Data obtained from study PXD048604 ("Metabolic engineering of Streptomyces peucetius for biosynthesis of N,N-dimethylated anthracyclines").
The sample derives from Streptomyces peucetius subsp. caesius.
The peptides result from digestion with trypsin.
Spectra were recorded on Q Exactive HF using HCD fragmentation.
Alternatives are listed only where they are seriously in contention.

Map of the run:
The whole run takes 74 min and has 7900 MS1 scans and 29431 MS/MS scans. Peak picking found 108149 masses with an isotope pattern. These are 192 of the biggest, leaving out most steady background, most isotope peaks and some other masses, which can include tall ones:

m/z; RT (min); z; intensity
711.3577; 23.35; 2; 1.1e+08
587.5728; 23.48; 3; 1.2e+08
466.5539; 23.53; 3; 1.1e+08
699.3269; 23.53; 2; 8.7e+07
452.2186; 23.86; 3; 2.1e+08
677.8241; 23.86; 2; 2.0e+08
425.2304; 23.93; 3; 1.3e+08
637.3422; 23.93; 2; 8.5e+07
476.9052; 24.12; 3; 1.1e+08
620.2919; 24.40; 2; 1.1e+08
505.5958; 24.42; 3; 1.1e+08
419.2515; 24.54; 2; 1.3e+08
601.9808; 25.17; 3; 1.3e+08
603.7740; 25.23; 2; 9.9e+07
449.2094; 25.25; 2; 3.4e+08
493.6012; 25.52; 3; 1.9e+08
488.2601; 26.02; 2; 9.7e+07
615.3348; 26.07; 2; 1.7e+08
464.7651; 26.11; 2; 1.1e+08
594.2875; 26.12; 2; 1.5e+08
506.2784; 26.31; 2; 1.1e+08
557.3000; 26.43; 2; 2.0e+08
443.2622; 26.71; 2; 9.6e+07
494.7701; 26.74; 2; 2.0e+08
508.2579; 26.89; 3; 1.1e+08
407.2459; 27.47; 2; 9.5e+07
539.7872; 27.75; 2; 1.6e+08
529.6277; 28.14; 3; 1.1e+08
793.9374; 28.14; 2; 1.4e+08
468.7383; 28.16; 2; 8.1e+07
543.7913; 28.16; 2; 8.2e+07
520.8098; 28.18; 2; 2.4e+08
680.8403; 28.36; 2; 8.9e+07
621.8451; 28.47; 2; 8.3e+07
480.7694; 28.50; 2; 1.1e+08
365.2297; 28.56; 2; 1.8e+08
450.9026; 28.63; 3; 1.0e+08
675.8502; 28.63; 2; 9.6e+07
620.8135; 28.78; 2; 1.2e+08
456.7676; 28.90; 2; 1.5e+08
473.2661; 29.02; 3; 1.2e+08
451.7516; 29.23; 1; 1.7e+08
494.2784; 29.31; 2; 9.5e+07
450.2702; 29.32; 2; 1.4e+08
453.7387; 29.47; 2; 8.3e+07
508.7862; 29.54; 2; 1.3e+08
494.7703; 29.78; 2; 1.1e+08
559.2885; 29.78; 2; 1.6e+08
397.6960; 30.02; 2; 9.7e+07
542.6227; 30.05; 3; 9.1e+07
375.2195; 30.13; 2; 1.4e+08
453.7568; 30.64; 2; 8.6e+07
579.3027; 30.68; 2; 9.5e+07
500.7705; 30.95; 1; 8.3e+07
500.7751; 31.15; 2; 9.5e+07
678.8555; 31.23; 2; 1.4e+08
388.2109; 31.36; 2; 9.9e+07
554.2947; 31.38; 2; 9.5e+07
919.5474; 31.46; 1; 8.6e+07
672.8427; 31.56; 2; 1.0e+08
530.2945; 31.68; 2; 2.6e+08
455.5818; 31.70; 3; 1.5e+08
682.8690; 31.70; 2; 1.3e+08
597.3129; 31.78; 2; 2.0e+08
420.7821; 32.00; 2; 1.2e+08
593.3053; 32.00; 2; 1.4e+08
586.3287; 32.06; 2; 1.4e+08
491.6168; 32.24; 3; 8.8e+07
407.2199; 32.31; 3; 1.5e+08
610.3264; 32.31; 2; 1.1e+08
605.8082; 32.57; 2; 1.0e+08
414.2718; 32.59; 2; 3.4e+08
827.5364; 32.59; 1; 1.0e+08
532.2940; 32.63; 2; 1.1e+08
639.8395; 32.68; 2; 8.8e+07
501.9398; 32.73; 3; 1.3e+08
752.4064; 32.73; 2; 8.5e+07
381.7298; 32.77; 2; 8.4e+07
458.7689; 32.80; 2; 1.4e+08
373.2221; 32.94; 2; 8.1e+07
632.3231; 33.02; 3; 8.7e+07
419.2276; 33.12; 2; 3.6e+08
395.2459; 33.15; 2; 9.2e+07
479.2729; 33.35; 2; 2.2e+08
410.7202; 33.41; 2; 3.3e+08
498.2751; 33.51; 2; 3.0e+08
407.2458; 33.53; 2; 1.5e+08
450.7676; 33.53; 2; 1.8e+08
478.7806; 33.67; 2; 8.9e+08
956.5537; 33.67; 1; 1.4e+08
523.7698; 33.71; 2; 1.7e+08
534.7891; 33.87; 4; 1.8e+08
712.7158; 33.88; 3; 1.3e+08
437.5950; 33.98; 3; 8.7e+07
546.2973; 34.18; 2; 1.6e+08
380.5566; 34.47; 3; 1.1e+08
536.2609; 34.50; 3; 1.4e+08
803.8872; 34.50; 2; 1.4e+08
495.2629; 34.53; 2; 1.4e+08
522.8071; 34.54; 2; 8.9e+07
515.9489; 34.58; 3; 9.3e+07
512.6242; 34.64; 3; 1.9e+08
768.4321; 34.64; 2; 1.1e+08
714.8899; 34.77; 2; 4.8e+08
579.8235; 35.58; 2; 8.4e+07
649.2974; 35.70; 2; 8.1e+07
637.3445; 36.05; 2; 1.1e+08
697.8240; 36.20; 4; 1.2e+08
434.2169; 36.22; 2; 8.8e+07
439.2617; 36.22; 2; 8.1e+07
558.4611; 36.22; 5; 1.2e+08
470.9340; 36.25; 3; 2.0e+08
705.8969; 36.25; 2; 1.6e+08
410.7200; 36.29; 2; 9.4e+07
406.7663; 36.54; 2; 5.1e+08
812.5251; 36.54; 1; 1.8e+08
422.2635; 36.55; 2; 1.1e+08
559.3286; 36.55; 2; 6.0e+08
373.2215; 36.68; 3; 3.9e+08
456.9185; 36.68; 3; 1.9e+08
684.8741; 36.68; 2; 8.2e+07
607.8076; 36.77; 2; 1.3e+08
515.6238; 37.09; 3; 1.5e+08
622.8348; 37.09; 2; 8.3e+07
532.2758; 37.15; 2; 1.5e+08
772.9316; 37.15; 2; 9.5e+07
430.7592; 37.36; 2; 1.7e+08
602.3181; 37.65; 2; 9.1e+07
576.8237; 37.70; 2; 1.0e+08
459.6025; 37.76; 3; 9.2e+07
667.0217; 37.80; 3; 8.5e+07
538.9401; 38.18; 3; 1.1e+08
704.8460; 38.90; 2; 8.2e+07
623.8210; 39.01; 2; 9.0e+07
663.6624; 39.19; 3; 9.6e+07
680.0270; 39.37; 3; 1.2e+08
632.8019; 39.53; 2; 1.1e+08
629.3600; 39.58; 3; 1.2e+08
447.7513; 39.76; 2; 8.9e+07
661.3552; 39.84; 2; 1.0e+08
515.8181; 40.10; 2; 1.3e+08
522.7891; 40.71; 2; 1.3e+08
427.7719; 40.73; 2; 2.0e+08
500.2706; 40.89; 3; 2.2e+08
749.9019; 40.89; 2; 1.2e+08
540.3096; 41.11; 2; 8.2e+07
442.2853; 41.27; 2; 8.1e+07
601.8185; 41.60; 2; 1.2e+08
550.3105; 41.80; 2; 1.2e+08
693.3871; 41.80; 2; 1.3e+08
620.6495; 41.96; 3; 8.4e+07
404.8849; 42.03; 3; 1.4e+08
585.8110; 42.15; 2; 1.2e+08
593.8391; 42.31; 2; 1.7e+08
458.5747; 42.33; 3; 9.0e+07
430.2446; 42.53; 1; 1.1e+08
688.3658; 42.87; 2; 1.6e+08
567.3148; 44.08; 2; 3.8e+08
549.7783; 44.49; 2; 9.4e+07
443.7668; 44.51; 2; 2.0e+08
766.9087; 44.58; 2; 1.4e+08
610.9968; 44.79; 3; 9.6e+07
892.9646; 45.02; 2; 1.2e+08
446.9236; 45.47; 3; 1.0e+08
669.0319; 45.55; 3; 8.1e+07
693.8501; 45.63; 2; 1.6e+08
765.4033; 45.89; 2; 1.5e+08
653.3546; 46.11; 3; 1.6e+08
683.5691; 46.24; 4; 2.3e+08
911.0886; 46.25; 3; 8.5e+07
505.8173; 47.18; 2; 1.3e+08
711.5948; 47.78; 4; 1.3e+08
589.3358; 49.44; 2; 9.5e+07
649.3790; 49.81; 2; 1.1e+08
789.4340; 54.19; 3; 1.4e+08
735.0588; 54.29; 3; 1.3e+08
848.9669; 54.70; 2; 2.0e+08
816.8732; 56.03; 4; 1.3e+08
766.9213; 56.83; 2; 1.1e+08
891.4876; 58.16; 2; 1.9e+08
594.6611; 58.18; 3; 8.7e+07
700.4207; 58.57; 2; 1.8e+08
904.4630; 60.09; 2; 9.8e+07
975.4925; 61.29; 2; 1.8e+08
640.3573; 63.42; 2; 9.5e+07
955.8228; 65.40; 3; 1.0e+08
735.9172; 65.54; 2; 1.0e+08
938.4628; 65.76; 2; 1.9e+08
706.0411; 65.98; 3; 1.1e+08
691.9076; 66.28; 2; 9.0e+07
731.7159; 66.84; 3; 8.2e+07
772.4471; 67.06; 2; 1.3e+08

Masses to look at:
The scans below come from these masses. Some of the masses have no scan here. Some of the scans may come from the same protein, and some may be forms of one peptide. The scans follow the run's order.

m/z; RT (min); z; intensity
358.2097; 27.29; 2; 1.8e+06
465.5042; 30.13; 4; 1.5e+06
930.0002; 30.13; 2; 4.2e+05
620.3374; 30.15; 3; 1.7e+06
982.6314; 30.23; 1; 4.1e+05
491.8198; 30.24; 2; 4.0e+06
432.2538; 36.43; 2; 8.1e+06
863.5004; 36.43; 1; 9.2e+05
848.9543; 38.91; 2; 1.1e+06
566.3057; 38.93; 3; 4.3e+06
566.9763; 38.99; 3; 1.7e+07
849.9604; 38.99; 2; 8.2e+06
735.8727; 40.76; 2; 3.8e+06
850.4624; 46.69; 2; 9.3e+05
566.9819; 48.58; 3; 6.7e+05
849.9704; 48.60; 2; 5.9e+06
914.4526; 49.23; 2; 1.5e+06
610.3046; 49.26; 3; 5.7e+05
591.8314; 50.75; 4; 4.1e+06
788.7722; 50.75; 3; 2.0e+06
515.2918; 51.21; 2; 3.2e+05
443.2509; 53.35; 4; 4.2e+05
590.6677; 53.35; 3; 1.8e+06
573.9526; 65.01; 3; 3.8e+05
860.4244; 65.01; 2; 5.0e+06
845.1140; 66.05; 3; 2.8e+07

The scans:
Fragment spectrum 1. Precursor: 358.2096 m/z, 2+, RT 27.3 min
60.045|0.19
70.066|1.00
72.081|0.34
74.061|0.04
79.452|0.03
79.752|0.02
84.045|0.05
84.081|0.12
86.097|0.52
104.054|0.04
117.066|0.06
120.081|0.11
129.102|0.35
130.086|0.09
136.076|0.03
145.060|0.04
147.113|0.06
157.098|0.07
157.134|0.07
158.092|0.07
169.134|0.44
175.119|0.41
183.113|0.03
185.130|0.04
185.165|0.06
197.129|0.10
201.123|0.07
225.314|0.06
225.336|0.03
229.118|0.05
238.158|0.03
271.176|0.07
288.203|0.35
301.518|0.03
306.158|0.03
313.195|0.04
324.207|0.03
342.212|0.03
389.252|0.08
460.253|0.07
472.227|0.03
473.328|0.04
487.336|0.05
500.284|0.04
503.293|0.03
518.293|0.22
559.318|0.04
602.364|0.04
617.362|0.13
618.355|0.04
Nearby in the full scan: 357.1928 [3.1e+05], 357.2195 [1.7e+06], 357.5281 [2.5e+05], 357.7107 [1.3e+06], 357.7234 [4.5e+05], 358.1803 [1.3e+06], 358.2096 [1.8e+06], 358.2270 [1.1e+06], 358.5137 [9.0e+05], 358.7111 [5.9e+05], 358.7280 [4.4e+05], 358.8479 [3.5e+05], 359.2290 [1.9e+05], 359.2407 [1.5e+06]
Labelled peaks: 72.081 -> immonium V | 86.097 -> immonium L/I | 129.102 -> a2 | 157.098 -> b2 | 158.092 -> y1-NH3 | 175.119 -> y1 | 238.158 -> b3-H2O | 271.176 -> y2-NH3 | 288.203 -> y2 | 460.253 -> y4 | 559.318 -> y5
Best candidate: GVVGDLR
Probability: 45%

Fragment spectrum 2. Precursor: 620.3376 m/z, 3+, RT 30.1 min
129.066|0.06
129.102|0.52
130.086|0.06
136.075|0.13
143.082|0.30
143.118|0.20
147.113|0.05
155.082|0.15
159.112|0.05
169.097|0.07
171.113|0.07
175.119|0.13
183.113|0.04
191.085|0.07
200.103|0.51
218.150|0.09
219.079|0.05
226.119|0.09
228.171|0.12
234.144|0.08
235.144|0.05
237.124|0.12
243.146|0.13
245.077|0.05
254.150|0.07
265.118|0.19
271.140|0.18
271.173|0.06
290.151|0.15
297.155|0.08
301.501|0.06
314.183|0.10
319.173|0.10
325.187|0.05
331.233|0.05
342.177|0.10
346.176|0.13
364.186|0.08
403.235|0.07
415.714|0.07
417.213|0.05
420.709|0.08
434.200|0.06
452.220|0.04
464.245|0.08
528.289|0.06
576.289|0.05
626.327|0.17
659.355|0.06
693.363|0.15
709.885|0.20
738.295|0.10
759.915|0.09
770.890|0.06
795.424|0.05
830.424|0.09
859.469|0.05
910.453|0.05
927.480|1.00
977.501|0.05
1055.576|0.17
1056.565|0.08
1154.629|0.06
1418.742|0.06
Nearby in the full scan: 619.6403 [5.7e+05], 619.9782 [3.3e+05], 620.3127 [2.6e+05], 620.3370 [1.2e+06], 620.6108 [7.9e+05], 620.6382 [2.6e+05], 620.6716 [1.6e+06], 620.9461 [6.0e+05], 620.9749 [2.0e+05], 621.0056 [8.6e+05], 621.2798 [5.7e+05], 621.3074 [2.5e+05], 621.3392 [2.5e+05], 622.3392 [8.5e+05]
Labelled peaks: 129.066 -> int(AG) | 136.075 -> immonium Y | 143.082 -> b2 | 143.118 -> int(AV-CO) | 171.113 -> int(AV) | 175.119 -> y1 | 200.103 -> b3 | 228.171 -> int(VK) | 237.124 -> int(TY-CO) | 243.146 -> a4 | 265.118 -> int(TY) | 271.140 -> b4 | 314.183 -> a5 | 342.177 -> b5 | 346.176 -> int(VTY-H2O) | 364.186 -> int(VTY) | 415.714 -> y7++ | 452.220 -> y3 | 464.245 -> y8++ | 528.289 -> y9++ | 659.355 -> y11++ | 693.363 -> y6 | 709.885 -> y12++ | 830.424 -> y7 | 910.453 -> y8-NH3 | 927.480 -> y8 | 1055.576 -> y9 | 1154.629 -> y10 | 1418.742 -> y12
Best candidate: AAGAAVTYVKPHGALYNR
Probability: 99%

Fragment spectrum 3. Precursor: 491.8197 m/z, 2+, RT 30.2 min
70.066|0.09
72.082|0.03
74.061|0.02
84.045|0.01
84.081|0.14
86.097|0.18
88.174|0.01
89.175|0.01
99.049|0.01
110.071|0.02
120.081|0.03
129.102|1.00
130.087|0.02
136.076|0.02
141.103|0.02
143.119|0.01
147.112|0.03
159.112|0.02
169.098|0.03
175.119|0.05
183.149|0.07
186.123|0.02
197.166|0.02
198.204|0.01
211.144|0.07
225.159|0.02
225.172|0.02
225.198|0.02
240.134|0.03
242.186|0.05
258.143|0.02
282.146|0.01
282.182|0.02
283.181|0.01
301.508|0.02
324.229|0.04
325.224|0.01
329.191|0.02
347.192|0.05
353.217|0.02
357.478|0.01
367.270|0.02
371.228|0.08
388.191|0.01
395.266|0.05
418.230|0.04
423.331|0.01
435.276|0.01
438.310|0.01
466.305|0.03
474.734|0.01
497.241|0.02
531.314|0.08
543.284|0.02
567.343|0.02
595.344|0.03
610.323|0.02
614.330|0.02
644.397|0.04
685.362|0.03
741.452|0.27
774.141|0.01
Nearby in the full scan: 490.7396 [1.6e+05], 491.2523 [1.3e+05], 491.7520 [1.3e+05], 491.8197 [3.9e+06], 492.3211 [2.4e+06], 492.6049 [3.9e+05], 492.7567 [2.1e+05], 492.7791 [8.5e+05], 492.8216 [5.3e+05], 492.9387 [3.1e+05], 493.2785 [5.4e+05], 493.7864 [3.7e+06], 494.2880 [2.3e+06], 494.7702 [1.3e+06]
Labelled peaks: 70.066 -> immonium P | 84.045 -> immonium E-H2O | 84.081 -> immonium K-NH3 | 86.097 -> immonium L/I | 129.102 -> y1-H2O | 130.087 -> y1-NH3 | 147.112 -> y1 | 225.159 -> b2-NH3 | 242.186 -> b2 | 258.143 -> y2-H2O | 324.229 -> int(PLL) | 347.192 -> y3 | 371.228 -> y7++ | 395.266 -> int(PLLA) | 418.230 -> y4 | 435.276 -> y8++ | 466.305 -> int(PLLAA) | 531.314 -> y5 | 595.344 -> int(PLLAAE) | 644.397 -> y6 | 741.452 -> y7
Best candidate: LKPLLAAEK
Probability: 99%

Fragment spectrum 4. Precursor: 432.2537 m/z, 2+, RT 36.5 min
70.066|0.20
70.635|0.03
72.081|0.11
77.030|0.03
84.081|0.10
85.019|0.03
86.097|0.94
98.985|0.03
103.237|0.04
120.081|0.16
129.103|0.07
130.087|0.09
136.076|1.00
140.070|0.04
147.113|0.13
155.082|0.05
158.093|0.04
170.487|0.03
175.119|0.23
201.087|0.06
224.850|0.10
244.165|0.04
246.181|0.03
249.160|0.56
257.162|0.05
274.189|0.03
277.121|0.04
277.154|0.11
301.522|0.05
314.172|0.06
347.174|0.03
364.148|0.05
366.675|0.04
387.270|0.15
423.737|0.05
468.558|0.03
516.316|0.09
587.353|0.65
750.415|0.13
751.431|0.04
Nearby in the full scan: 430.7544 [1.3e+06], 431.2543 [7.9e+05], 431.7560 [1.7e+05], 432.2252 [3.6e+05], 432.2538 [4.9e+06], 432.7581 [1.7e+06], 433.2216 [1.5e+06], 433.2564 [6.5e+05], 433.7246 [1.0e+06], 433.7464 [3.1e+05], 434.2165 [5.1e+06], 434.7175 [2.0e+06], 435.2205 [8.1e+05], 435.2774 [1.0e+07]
Labelled peaks: 72.081 -> immonium V | 86.097 -> immonium L/I | 136.076 -> immonium Y | 158.093 -> y1-NH3 | 175.119 -> y1 | 201.087 -> int(AE) | 249.160 -> a2 | 257.162 -> y2-NH3 | 274.189 -> y2 | 277.154 -> b2 | 314.172 -> int(AEL) | 364.148 -> int(YAE) | 387.270 -> y3 | 423.737 -> precursor-NH3++ | 516.316 -> y4 | 587.353 -> y5 | 750.415 -> y6
Best candidate: LYAELVR
Probability: 99%

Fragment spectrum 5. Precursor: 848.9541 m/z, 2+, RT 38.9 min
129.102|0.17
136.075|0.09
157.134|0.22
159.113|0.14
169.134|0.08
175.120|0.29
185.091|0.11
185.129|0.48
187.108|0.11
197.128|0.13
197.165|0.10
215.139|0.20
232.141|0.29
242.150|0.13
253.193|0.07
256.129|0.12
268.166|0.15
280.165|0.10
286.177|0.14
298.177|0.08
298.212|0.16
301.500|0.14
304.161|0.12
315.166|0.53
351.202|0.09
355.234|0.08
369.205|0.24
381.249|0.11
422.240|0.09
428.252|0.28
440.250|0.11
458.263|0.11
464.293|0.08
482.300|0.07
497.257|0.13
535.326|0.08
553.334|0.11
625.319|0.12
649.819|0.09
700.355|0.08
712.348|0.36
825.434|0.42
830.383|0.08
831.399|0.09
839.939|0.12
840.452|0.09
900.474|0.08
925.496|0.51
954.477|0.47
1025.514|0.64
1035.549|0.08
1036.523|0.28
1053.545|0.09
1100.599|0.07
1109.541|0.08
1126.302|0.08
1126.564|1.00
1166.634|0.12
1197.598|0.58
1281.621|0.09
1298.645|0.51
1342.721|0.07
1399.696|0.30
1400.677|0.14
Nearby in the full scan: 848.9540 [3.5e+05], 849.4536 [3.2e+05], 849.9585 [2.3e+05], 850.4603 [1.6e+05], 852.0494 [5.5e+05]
Labelled peaks: 157.134 -> a2 | 175.120 -> y1 | 185.129 -> b2 | 197.128 -> int(LT-H2O) | 215.139 -> int(LT) | 232.141 -> y2 | 268.166 -> int(ALT-H2O) | 286.177 -> int(ALT) | 298.212 -> b3 | 369.205 -> y3 | 381.249 -> b4-H2O | 482.300 -> b5-H2O | 497.257 -> y4 | 553.334 -> b6-H2O | 625.319 -> y5 | 649.819 -> y12++ | 700.355 -> y13++ | 712.348 -> y6 | 825.434 -> y7 | 839.939 -> precursor-H2O++ | 840.452 -> precursor-NH3++ | 954.477 -> y8 | 1025.514 -> y9 | 1109.541 -> y10-NH3 | 1126.564 -> y10 | 1197.598 -> y11 | 1281.621 -> y12-NH3 | 1298.645 -> y12 | 1399.696 -> y13
Best candidate: LALTTATAELSQQHGR
Probability: 99%

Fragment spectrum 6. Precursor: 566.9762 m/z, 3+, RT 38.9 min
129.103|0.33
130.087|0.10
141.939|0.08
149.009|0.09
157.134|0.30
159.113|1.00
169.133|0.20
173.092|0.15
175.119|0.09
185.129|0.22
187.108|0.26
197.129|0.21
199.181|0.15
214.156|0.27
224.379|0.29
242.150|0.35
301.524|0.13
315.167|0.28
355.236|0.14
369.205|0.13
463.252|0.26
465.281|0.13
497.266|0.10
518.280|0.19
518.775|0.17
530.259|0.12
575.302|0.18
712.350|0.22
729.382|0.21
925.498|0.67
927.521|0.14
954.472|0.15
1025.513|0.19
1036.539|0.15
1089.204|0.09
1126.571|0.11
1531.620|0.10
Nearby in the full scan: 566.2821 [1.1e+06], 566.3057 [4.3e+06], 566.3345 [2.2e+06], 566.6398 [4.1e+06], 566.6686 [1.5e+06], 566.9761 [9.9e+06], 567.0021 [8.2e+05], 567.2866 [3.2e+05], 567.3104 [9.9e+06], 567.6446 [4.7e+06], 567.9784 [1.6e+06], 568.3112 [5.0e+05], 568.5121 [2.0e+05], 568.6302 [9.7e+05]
Labelled peaks: 157.134 -> a2 | 175.119 -> y1 | 185.129 -> b2 | 369.205 -> y3 | 497.266 -> y4 | 712.350 -> y6 | 954.472 -> y8 | 1025.513 -> y9 | 1126.571 -> y10
Best candidate: LALTTATAELSQQHGR via the M+2 peak
Probability: 99%

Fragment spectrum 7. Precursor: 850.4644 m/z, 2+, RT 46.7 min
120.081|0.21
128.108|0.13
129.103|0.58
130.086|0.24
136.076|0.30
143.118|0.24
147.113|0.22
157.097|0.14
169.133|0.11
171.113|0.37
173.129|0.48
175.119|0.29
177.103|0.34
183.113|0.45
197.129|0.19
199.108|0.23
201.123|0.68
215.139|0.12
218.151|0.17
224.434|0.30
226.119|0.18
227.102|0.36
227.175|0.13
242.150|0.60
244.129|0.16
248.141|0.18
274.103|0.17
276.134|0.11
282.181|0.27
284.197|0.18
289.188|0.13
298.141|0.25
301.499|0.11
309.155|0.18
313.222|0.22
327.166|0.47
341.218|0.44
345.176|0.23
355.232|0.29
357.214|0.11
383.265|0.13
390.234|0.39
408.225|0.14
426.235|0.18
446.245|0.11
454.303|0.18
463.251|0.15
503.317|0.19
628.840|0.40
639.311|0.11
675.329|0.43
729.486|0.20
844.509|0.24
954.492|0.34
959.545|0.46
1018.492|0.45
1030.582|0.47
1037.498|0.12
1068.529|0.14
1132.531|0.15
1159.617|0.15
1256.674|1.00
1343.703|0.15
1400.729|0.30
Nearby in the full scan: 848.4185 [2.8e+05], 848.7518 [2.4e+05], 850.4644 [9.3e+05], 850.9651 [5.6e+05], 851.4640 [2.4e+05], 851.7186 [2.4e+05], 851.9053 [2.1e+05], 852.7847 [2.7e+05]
Labelled peaks: 129.103 -> y1-H2O | 130.086 -> y1-NH3 | 147.113 -> y1 | 157.097 -> int(VG) | 173.129 -> a2 | 183.113 -> b2-H2O | 197.129 -> int(IT-H2O) | 199.108 -> int(PE-CO) | 201.123 -> b2 | 215.139 -> int(IT) | 218.151 -> y2 | 226.119 -> int(VGS-H2O) | 227.102 -> int(PE) | 227.175 -> int(LL) | 244.129 -> int(VGS) | 282.181 -> b3-H2O | 289.188 -> y3 | 298.141 -> int(PEA) | 345.176 -> int(TVGS) | 357.214 -> b4 | 390.234 -> y4 | 426.235 -> b5-H2O | 503.317 -> y5 | 628.840 -> y12++ | 729.486 -> y7 | 844.509 -> y8 | 959.545 -> y9 | 1030.582 -> y10 | 1159.617 -> y11 | 1256.674 -> y12 | 1343.703 -> y13 | 1400.729 -> y14
Best candidate: VTVGSPEAN[Deamidated]DLLITAAK
Probability: 99%

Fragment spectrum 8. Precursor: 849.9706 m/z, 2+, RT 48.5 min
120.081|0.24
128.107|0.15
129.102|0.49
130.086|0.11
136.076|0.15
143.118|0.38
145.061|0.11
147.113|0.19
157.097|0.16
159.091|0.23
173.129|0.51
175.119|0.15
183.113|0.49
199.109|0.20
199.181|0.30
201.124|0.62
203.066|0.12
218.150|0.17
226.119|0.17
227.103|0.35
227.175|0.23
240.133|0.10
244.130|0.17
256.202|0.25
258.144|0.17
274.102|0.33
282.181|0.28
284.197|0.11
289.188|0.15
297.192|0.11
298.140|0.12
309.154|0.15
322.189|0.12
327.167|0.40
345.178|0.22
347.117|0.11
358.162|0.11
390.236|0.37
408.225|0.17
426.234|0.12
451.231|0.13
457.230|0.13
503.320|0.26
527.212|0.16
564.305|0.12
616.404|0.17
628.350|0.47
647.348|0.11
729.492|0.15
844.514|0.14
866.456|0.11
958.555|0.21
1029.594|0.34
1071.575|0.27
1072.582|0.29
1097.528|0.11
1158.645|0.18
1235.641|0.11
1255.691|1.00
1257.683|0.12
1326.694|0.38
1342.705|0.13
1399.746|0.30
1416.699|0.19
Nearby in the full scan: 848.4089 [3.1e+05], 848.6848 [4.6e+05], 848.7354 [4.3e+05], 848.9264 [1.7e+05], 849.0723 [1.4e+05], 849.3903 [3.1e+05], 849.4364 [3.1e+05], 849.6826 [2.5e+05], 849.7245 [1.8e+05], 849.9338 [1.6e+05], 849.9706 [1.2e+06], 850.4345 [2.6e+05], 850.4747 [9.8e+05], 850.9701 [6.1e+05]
Compared with scan 7, this peptide measures about 0.99 Da lighter. Shared peaks include scan 7's b2, y1, y2, y3, y4, y5, y7 and y8. Shifted by that mass, divided by the ion's charge: scan 7's y9 to 958.555, y10 to 1029.594, y11 to 1158.645, y12 to 1255.691, y12++ to 628.350.
Labelled peaks: 129.102 -> y1-H2O | 130.086 -> y1-NH3 | 145.061 -> int(GS) | 147.113 -> y1 | 157.097 -> int(VG) | 173.129 -> a2 | 183.113 -> b2-H2O | 199.109 -> int(PE-CO) | 199.181 -> int(LL-CO) | 201.124 -> b2 | 218.150 -> y2 | 226.119 -> int(VGS-H2O) | 227.103 -> int(PE) | 227.175 -> int(LL) | 240.133 -> int(TVG-H2O) | 244.130 -> int(VGS) | 258.144 -> int(TVG) | 282.181 -> b3-H2O | 289.188 -> y3 | 298.140 -> int(PEA) | 345.178 -> int(TVGS) | 390.236 -> y4 | 426.234 -> b5-H2O | 503.320 -> y5 | 527.212 -> int(PEAND) | 616.404 -> y6 | 628.350 -> y12++ | 729.492 -> y7 | 844.514 -> y8 | 958.555 -> y9 | 1029.594 -> y10 | 1158.645 -> y11 | 1255.691 -> y12 | 1399.746 -> y14
Best candidate: VTVGSPEANDLLITAAK
Probability: 99%

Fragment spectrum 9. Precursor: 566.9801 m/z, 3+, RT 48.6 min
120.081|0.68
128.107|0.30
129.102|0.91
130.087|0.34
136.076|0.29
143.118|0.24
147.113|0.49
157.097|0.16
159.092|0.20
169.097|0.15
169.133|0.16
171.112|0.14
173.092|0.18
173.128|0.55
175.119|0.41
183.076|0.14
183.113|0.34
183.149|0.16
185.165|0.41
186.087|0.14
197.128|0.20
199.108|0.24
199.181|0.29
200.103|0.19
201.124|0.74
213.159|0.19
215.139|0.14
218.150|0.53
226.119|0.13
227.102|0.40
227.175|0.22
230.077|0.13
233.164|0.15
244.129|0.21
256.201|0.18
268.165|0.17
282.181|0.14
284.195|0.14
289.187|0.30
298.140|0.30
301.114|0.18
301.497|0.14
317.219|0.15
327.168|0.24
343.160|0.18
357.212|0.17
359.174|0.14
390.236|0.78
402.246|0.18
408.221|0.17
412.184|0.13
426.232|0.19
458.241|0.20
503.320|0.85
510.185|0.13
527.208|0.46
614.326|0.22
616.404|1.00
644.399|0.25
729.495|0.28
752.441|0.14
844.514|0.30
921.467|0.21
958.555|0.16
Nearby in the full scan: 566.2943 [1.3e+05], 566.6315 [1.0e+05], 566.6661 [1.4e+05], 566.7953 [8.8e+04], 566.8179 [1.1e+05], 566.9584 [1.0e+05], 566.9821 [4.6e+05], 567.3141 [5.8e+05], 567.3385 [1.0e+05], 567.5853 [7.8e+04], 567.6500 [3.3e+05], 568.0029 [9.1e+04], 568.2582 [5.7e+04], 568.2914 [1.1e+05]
Same neutral mass as scan 8, in a different charge state and at about the same time. The peaks in common include that scan's y2, y3, y4, y5, y6, y7, y8 and y9.
Labelled peaks: 129.102 -> y1-H2O | 130.087 -> y1-NH3 | 147.113 -> y1 | 173.128 -> a2 | 183.113 -> b2-H2O | 201.124 -> b2 | 218.150 -> y2 | 226.119 -> int(VGS-H2O) | 244.129 -> int(VGS) | 282.181 -> b3-H2O | 289.187 -> y3 | 298.140 -> int(PEA) | 301.114 -> int(AND) | 343.160 -> int(NDL) | 357.212 -> b4 | 390.236 -> y4 | 412.184 -> int(PEAN) | 426.232 -> b5-H2O | 503.320 -> y5 | 527.208 -> int(PEAND) | 616.404 -> y6 | 729.495 -> y7 | 844.514 -> y8 | 958.555 -> y9
Best candidate: VTVGSPEANDLLITAAK
Probability: 99%

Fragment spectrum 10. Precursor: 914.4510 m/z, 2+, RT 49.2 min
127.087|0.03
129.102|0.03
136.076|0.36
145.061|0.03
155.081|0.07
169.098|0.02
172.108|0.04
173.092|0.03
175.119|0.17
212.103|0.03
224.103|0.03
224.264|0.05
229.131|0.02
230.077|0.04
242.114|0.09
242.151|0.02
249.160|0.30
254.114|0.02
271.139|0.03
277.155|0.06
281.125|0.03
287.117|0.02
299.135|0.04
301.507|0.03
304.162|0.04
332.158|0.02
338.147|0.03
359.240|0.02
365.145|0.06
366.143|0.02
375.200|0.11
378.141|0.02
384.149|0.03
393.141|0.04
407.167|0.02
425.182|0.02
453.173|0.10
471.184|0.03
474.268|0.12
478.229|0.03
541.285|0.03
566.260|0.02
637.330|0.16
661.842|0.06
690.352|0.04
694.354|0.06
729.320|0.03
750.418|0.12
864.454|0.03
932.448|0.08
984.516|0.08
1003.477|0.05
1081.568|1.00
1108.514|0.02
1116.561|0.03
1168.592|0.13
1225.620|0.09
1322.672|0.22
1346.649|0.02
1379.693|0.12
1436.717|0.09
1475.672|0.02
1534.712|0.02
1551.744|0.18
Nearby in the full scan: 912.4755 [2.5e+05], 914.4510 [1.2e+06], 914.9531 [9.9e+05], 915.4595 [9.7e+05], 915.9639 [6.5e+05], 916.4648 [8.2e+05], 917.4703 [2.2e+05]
Labelled peaks: 127.087 -> int(GP-CO) | 136.076 -> immonium Y | 145.061 -> int(GS) | 155.081 -> int(GP) | 169.098 -> int(PA) | 175.119 -> y1 | 212.103 -> int(GGP) | 224.103 -> int(PGS-H2O) | 230.077 -> int(N[Deamidated]GG) | 242.114 -> int(PGS) | 249.160 -> a2 | 277.155 -> b2 | 299.135 -> int(GPGS) | 304.162 -> y2 | 332.158 -> int(PAY) | 375.200 -> y3 | 474.268 -> y4 | 541.285 -> y9++ | 637.330 -> y5 | 661.842 -> y12++ | 690.352 -> y13++ | 729.320 -> b8-H2O | 750.418 -> y6 | 984.516 -> y8 | 1081.568 -> y9 | 1168.592 -> y10 | 1225.620 -> y11 | 1322.672 -> y12 | 1379.693 -> y13 | 1436.717 -> y14 | 1534.712 -> y15-NH3 | 1551.744 -> y15
Best candidate: YLN[Deamidated]GGPGSPAYLYVAER
Probability: 99%

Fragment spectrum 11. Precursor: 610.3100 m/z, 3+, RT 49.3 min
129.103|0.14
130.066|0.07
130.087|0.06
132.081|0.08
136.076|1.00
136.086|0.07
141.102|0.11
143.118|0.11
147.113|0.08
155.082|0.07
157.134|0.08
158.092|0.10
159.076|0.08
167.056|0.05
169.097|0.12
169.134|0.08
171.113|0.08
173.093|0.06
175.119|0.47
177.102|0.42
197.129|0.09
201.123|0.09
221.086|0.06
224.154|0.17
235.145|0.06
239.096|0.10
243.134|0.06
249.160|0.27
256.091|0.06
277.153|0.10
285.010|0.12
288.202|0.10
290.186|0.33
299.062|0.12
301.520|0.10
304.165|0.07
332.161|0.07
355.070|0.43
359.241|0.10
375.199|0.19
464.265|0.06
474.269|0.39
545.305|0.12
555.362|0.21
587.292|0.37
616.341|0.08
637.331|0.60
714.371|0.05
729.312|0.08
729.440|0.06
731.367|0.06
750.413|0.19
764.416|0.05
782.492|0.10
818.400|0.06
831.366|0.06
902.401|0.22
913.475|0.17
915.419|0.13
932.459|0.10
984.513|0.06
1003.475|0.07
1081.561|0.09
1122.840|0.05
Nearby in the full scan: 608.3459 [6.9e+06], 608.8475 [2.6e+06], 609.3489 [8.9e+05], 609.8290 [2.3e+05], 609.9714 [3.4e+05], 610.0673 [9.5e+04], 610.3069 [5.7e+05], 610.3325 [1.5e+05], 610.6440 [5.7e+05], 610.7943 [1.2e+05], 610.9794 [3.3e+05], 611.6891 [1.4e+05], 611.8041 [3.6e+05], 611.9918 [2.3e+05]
Labelled peaks: 136.076 -> immonium Y | 141.102 -> int(PA-CO) | 143.118 -> int(VA-CO) | 155.082 -> int(GP) | 158.092 -> y1-NH3 | 169.097 -> int(PA) | 171.113 -> int(VA) | 175.119 -> y1 | 249.160 -> a2 | 277.153 -> b2 | 304.165 -> y2 | 332.161 -> int(PAY) | 375.199 -> y3 | 474.269 -> y4 | 637.331 -> y5 | 729.312 -> b8-NH3 | 750.413 -> y6 | 913.475 -> y7 | 984.513 -> y8 | 1081.561 -> y9
Best candidate: YLNGGPGSPAYLYVAER via the M+2 peak
Probability: 80%
Close rivals: YLN[Deamidated]GGPGSPAYLYVAER via the M+1 peak, probability 20%

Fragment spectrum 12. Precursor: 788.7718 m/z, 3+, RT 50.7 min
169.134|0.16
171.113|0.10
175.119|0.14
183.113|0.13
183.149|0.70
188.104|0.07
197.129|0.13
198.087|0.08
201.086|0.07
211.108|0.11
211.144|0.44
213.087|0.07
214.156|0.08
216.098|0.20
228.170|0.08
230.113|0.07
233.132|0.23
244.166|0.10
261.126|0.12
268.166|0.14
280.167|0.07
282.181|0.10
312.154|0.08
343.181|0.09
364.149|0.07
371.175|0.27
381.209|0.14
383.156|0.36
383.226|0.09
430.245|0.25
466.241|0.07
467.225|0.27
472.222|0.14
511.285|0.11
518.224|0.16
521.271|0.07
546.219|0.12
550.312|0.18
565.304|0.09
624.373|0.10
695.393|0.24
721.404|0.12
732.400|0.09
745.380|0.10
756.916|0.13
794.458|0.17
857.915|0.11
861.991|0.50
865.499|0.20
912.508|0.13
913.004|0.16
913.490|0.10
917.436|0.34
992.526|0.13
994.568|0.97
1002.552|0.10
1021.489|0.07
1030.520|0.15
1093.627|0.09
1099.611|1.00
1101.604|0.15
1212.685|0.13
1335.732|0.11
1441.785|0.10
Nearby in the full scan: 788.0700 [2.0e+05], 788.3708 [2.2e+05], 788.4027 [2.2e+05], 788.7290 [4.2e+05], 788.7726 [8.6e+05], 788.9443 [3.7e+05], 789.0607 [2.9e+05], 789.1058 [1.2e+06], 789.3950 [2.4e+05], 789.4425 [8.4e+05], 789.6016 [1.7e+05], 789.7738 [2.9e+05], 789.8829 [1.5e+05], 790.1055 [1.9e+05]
Labelled peaks: 171.113 -> b2 | 175.119 -> y1 | 268.166 -> b3 | 282.181 -> int(APL) | 371.175 -> int(PLC[Carbamidomethyl]) | 383.226 -> int(TPLA) | 472.222 -> int(PLC[Carbamidomethyl]T) | 511.285 -> int(PLATQ) | 550.312 -> y11++ | 624.373 -> int(PLATQL) | 695.393 -> y7 | 721.404 -> y14++ | 756.916 -> y15++ | 794.458 -> y8 | 861.991 -> y17++ | 865.499 -> y9 | 912.508 -> y18++ | 913.004 -> y18++ isotope | 992.526 -> y19++ | 1002.552 -> y10 | 1099.611 -> y11 | 1212.685 -> y12 | 1441.785 -> y14
Best candidate: VAPLC[Carbamidomethyl]TPLATQLPHAVGLAHAAR
Probability: 99%

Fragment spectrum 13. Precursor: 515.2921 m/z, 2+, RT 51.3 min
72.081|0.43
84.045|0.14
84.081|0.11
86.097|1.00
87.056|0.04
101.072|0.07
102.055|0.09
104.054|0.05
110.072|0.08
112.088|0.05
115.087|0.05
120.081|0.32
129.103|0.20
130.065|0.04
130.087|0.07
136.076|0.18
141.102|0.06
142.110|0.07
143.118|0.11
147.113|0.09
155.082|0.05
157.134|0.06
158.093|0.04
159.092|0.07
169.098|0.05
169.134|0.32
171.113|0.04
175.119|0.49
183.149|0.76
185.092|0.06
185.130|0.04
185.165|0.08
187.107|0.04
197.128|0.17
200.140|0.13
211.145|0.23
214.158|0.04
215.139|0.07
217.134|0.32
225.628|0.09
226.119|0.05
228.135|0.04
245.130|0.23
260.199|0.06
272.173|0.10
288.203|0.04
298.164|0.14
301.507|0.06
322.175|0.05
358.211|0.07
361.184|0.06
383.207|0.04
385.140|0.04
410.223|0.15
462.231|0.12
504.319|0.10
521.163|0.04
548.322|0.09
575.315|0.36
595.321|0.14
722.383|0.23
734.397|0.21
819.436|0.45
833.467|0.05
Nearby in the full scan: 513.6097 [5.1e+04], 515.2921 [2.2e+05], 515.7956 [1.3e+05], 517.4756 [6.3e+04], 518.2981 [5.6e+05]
Labelled peaks: 86.097 -> immonium L/I | 112.088 -> immonium R-NH3 | 120.081 -> immonium F | 158.093 -> y1-NH3 | 175.119 -> y1 | 183.149 -> a2 | 197.128 -> int(LT-H2O) | 211.145 -> b2 | 215.139 -> int(LT) | 217.134 -> int(PF-CO) | 245.130 -> int(PF) | 358.211 -> int(LPF) | 361.184 -> y3 | 410.223 -> y7++ | 462.231 -> y4 | 575.315 -> y5 | 722.383 -> y6 | 819.436 -> y7
Best candidate: PLPFLTADR
Probability: 99%

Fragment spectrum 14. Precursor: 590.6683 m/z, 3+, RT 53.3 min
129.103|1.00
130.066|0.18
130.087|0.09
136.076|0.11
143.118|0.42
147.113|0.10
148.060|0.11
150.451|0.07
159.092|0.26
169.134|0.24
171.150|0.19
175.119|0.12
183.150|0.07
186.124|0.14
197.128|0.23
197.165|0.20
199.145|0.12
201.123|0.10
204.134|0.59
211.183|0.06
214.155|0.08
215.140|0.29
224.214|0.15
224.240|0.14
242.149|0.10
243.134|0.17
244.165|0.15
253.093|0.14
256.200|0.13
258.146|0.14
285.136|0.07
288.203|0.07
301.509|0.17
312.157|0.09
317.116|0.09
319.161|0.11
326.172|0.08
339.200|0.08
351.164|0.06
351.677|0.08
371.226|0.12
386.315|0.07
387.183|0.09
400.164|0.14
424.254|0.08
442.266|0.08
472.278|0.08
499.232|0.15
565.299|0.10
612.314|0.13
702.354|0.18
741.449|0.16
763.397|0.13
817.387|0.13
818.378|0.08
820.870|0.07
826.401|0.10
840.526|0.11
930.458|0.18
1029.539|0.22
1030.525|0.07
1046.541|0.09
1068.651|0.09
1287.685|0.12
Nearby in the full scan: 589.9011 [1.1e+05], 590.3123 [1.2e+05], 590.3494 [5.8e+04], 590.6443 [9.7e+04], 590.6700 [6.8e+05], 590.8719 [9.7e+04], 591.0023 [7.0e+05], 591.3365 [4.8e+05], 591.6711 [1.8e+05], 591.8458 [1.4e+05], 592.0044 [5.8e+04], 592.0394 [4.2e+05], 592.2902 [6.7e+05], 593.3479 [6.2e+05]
Labelled peaks: 129.103 -> y1-H2O | 130.087 -> y1-NH3 | 147.113 -> y1 | 186.124 -> y2-H2O | 204.134 -> y2 | 258.146 -> int(ISG) | 319.161 -> y3 | 351.677 -> y6++ | 371.226 -> b3 | 400.164 -> int(DHF) | 499.232 -> int(DHFV) | 565.299 -> y5 | 702.354 -> y6 | 741.449 -> b7 | 817.387 -> y7 | 840.526 -> b8 | 930.458 -> y8 | 1029.539 -> y9 | 1068.651 -> b10
Best candidate: KIEISGIVIDHFVDGK
Probability: 99%

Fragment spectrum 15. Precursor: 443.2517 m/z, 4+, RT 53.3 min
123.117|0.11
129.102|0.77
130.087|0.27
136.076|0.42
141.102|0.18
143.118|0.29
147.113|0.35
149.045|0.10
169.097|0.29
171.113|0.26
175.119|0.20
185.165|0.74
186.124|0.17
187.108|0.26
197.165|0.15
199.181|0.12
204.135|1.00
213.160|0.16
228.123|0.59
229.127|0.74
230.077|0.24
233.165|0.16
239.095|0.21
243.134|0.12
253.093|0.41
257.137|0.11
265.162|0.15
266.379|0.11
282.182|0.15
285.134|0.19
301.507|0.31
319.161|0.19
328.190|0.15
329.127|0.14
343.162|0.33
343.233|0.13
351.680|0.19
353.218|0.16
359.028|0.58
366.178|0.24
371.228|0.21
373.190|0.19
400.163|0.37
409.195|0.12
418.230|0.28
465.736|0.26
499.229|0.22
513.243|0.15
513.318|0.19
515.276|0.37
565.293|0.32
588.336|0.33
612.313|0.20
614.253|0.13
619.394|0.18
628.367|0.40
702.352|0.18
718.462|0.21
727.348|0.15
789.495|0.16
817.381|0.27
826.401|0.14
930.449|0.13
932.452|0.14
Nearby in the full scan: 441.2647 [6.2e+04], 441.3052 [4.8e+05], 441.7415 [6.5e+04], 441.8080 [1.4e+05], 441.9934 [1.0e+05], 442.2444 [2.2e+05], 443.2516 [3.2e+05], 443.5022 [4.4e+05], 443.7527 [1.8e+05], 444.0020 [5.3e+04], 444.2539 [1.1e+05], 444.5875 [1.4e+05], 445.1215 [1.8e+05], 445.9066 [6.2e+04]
Same neutral mass as scan 14, at another charge and at about the same time. Shared peaks include that scan's b3, y1, y2, y3, y5, y6, y6++ and y7.
Labelled peaks: 129.102 -> y1-H2O | 130.087 -> y1-NH3 | 147.113 -> y1 | 186.124 -> y2-H2O | 187.108 -> y2-NH3 | 204.135 -> y2 | 319.161 -> y3 | 343.162 -> y6-NH3++ | 343.233 -> a3 | 351.680 -> y6++ | 353.218 -> b3-H2O | 366.178 -> int(IDH) | 371.228 -> b3 | 400.163 -> int(DHF) | 409.195 -> y7++ | 418.230 -> y4 | 465.736 -> y8++ | 499.229 -> int(DHFV) | 513.243 -> int(IDHF) | 515.276 -> y9++ | 565.293 -> y5 | 628.367 -> b6 | 702.352 -> y6 | 817.381 -> y7
Best candidate: KIEISGIVIDHFVDGK
Probability: 99%

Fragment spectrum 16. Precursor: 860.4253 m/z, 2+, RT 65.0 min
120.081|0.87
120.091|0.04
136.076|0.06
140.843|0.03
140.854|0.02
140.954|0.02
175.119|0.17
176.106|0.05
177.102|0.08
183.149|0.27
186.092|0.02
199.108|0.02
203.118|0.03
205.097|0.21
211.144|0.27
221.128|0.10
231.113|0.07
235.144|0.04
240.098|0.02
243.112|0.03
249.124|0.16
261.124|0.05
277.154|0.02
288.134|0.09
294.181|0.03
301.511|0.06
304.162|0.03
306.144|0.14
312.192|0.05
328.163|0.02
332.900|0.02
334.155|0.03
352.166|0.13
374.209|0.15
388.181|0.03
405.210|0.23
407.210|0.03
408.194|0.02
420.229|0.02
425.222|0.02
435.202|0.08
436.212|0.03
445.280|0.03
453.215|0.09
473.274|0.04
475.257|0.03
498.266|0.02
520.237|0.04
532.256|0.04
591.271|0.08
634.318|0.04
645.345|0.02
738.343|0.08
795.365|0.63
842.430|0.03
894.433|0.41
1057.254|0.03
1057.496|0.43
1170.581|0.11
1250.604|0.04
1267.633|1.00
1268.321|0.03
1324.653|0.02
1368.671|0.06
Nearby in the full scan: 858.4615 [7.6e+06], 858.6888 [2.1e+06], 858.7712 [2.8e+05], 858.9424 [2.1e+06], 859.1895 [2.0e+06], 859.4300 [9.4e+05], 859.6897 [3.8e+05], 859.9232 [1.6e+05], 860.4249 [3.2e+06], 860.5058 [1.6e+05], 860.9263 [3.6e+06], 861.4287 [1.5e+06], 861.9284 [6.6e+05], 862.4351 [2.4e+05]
Labelled peaks: 120.081 -> immonium F | 136.076 -> immonium Y | 175.119 -> y1 | 177.102 -> a2 | 183.149 -> int(PL-CO) | 199.108 -> int(TP) | 205.097 -> b2 | 211.144 -> int(PL) | 221.128 -> int(FT-CO) | 231.113 -> int(FT-H2O) | 249.124 -> int(FT) | 277.154 -> int(LY) | 288.134 -> int(GFT-H2O) | 294.181 -> int(TPL-H2O) | 304.162 -> y2 | 306.144 -> int(GFT) | 312.192 -> int(TPL) | 334.155 -> b3-H2O | 352.166 -> b3 | 374.209 -> int(PLY) | 388.181 -> y3-NH3 | 405.210 -> y3 | 425.222 -> a4 | 435.202 -> b4-H2O | 453.215 -> b4 | 473.274 -> int(PLYV) | 475.257 -> int(TPLY) | 520.237 -> y4 | 532.256 -> b5-H2O | 591.271 -> y5 | 634.318 -> y11++ | 645.345 -> b6-H2O | 738.343 -> y6 | 795.365 -> y7 | 894.433 -> y8 | 1057.496 -> y9 | 1170.581 -> y10 | 1250.604 -> y11-NH3 | 1267.633 -> y11 | 1368.671 -> y12
Best candidate: FGFTPLYVGFADTER
Probability: 99%

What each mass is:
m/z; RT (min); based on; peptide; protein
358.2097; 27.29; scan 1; GVVGDLR (only a guess); kynU, if the peptide is right
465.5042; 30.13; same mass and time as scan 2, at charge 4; AAGAAVTYVKPHGALYNR; -
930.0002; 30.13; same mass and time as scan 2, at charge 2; AAGAAVTYVKPHGALYNR; -
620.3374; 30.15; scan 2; AAGAAVTYVKPHGALYNR; -
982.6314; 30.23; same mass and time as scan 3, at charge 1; LKPLLAAEK; -
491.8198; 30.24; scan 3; LKPLLAAEK; -
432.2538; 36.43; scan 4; LYAELVR; pdhA
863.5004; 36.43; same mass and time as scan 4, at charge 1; LYAELVR; pdhA
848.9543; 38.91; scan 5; LALTTATAELSQQHGR; -
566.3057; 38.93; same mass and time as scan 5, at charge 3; LALTTATAELSQQHGR; -
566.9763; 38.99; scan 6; LALTTATAELSQQHGR via the M+2 peak; -
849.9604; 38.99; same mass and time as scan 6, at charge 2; LALTTATAELSQQHGR via the M+2 peak; -
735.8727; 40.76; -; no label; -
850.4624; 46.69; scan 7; VTVGSPEAN[Deamidated]DLLITAAK; -
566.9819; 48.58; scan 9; VTVGSPEANDLLITAAK; -
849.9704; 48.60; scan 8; VTVGSPEANDLLITAAK; -
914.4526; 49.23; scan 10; YLN[Deamidated]GGPGSPAYLYVAER; kynU
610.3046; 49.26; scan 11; YLNGGPGSPAYLYVAER via the M+2 peak (uncertain); kynU
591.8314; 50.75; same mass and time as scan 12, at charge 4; VAPLC[Carbamidomethyl]TPLATQLPHAVGLAHAAR; pdhA
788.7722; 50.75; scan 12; VAPLC[Carbamidomethyl]TPLATQLPHAVGLAHAAR; pdhA
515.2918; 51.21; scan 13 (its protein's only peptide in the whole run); PLPFLTADR; PH domain-containing protein (A0ABY6ICN6) (rests on one peptide)
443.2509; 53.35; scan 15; KIEISGIVIDHFVDGK; -
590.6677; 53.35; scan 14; KIEISGIVIDHFVDGK; -
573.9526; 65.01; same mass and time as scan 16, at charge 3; FGFTPLYVGFADTER; kynU
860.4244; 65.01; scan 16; FGFTPLYVGFADTER; kynU
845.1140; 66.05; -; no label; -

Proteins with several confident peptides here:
- Scans 4 and 12: 2 peptides of Pyruvate dehydrogenase (Acetyl-transferring) E1 component subunit alpha (pdhA, A0ABY6IHU1). These scans cover residues 57-63 and 145-167 of its 380 residues.
- Scans 10, 11 and 16: 2 peptides of Kynureninase (kynU, A0ABY6I9D9). These scans cover residues 224-240 and 372-386 of its 395 residues. Scan 1 may belong here too.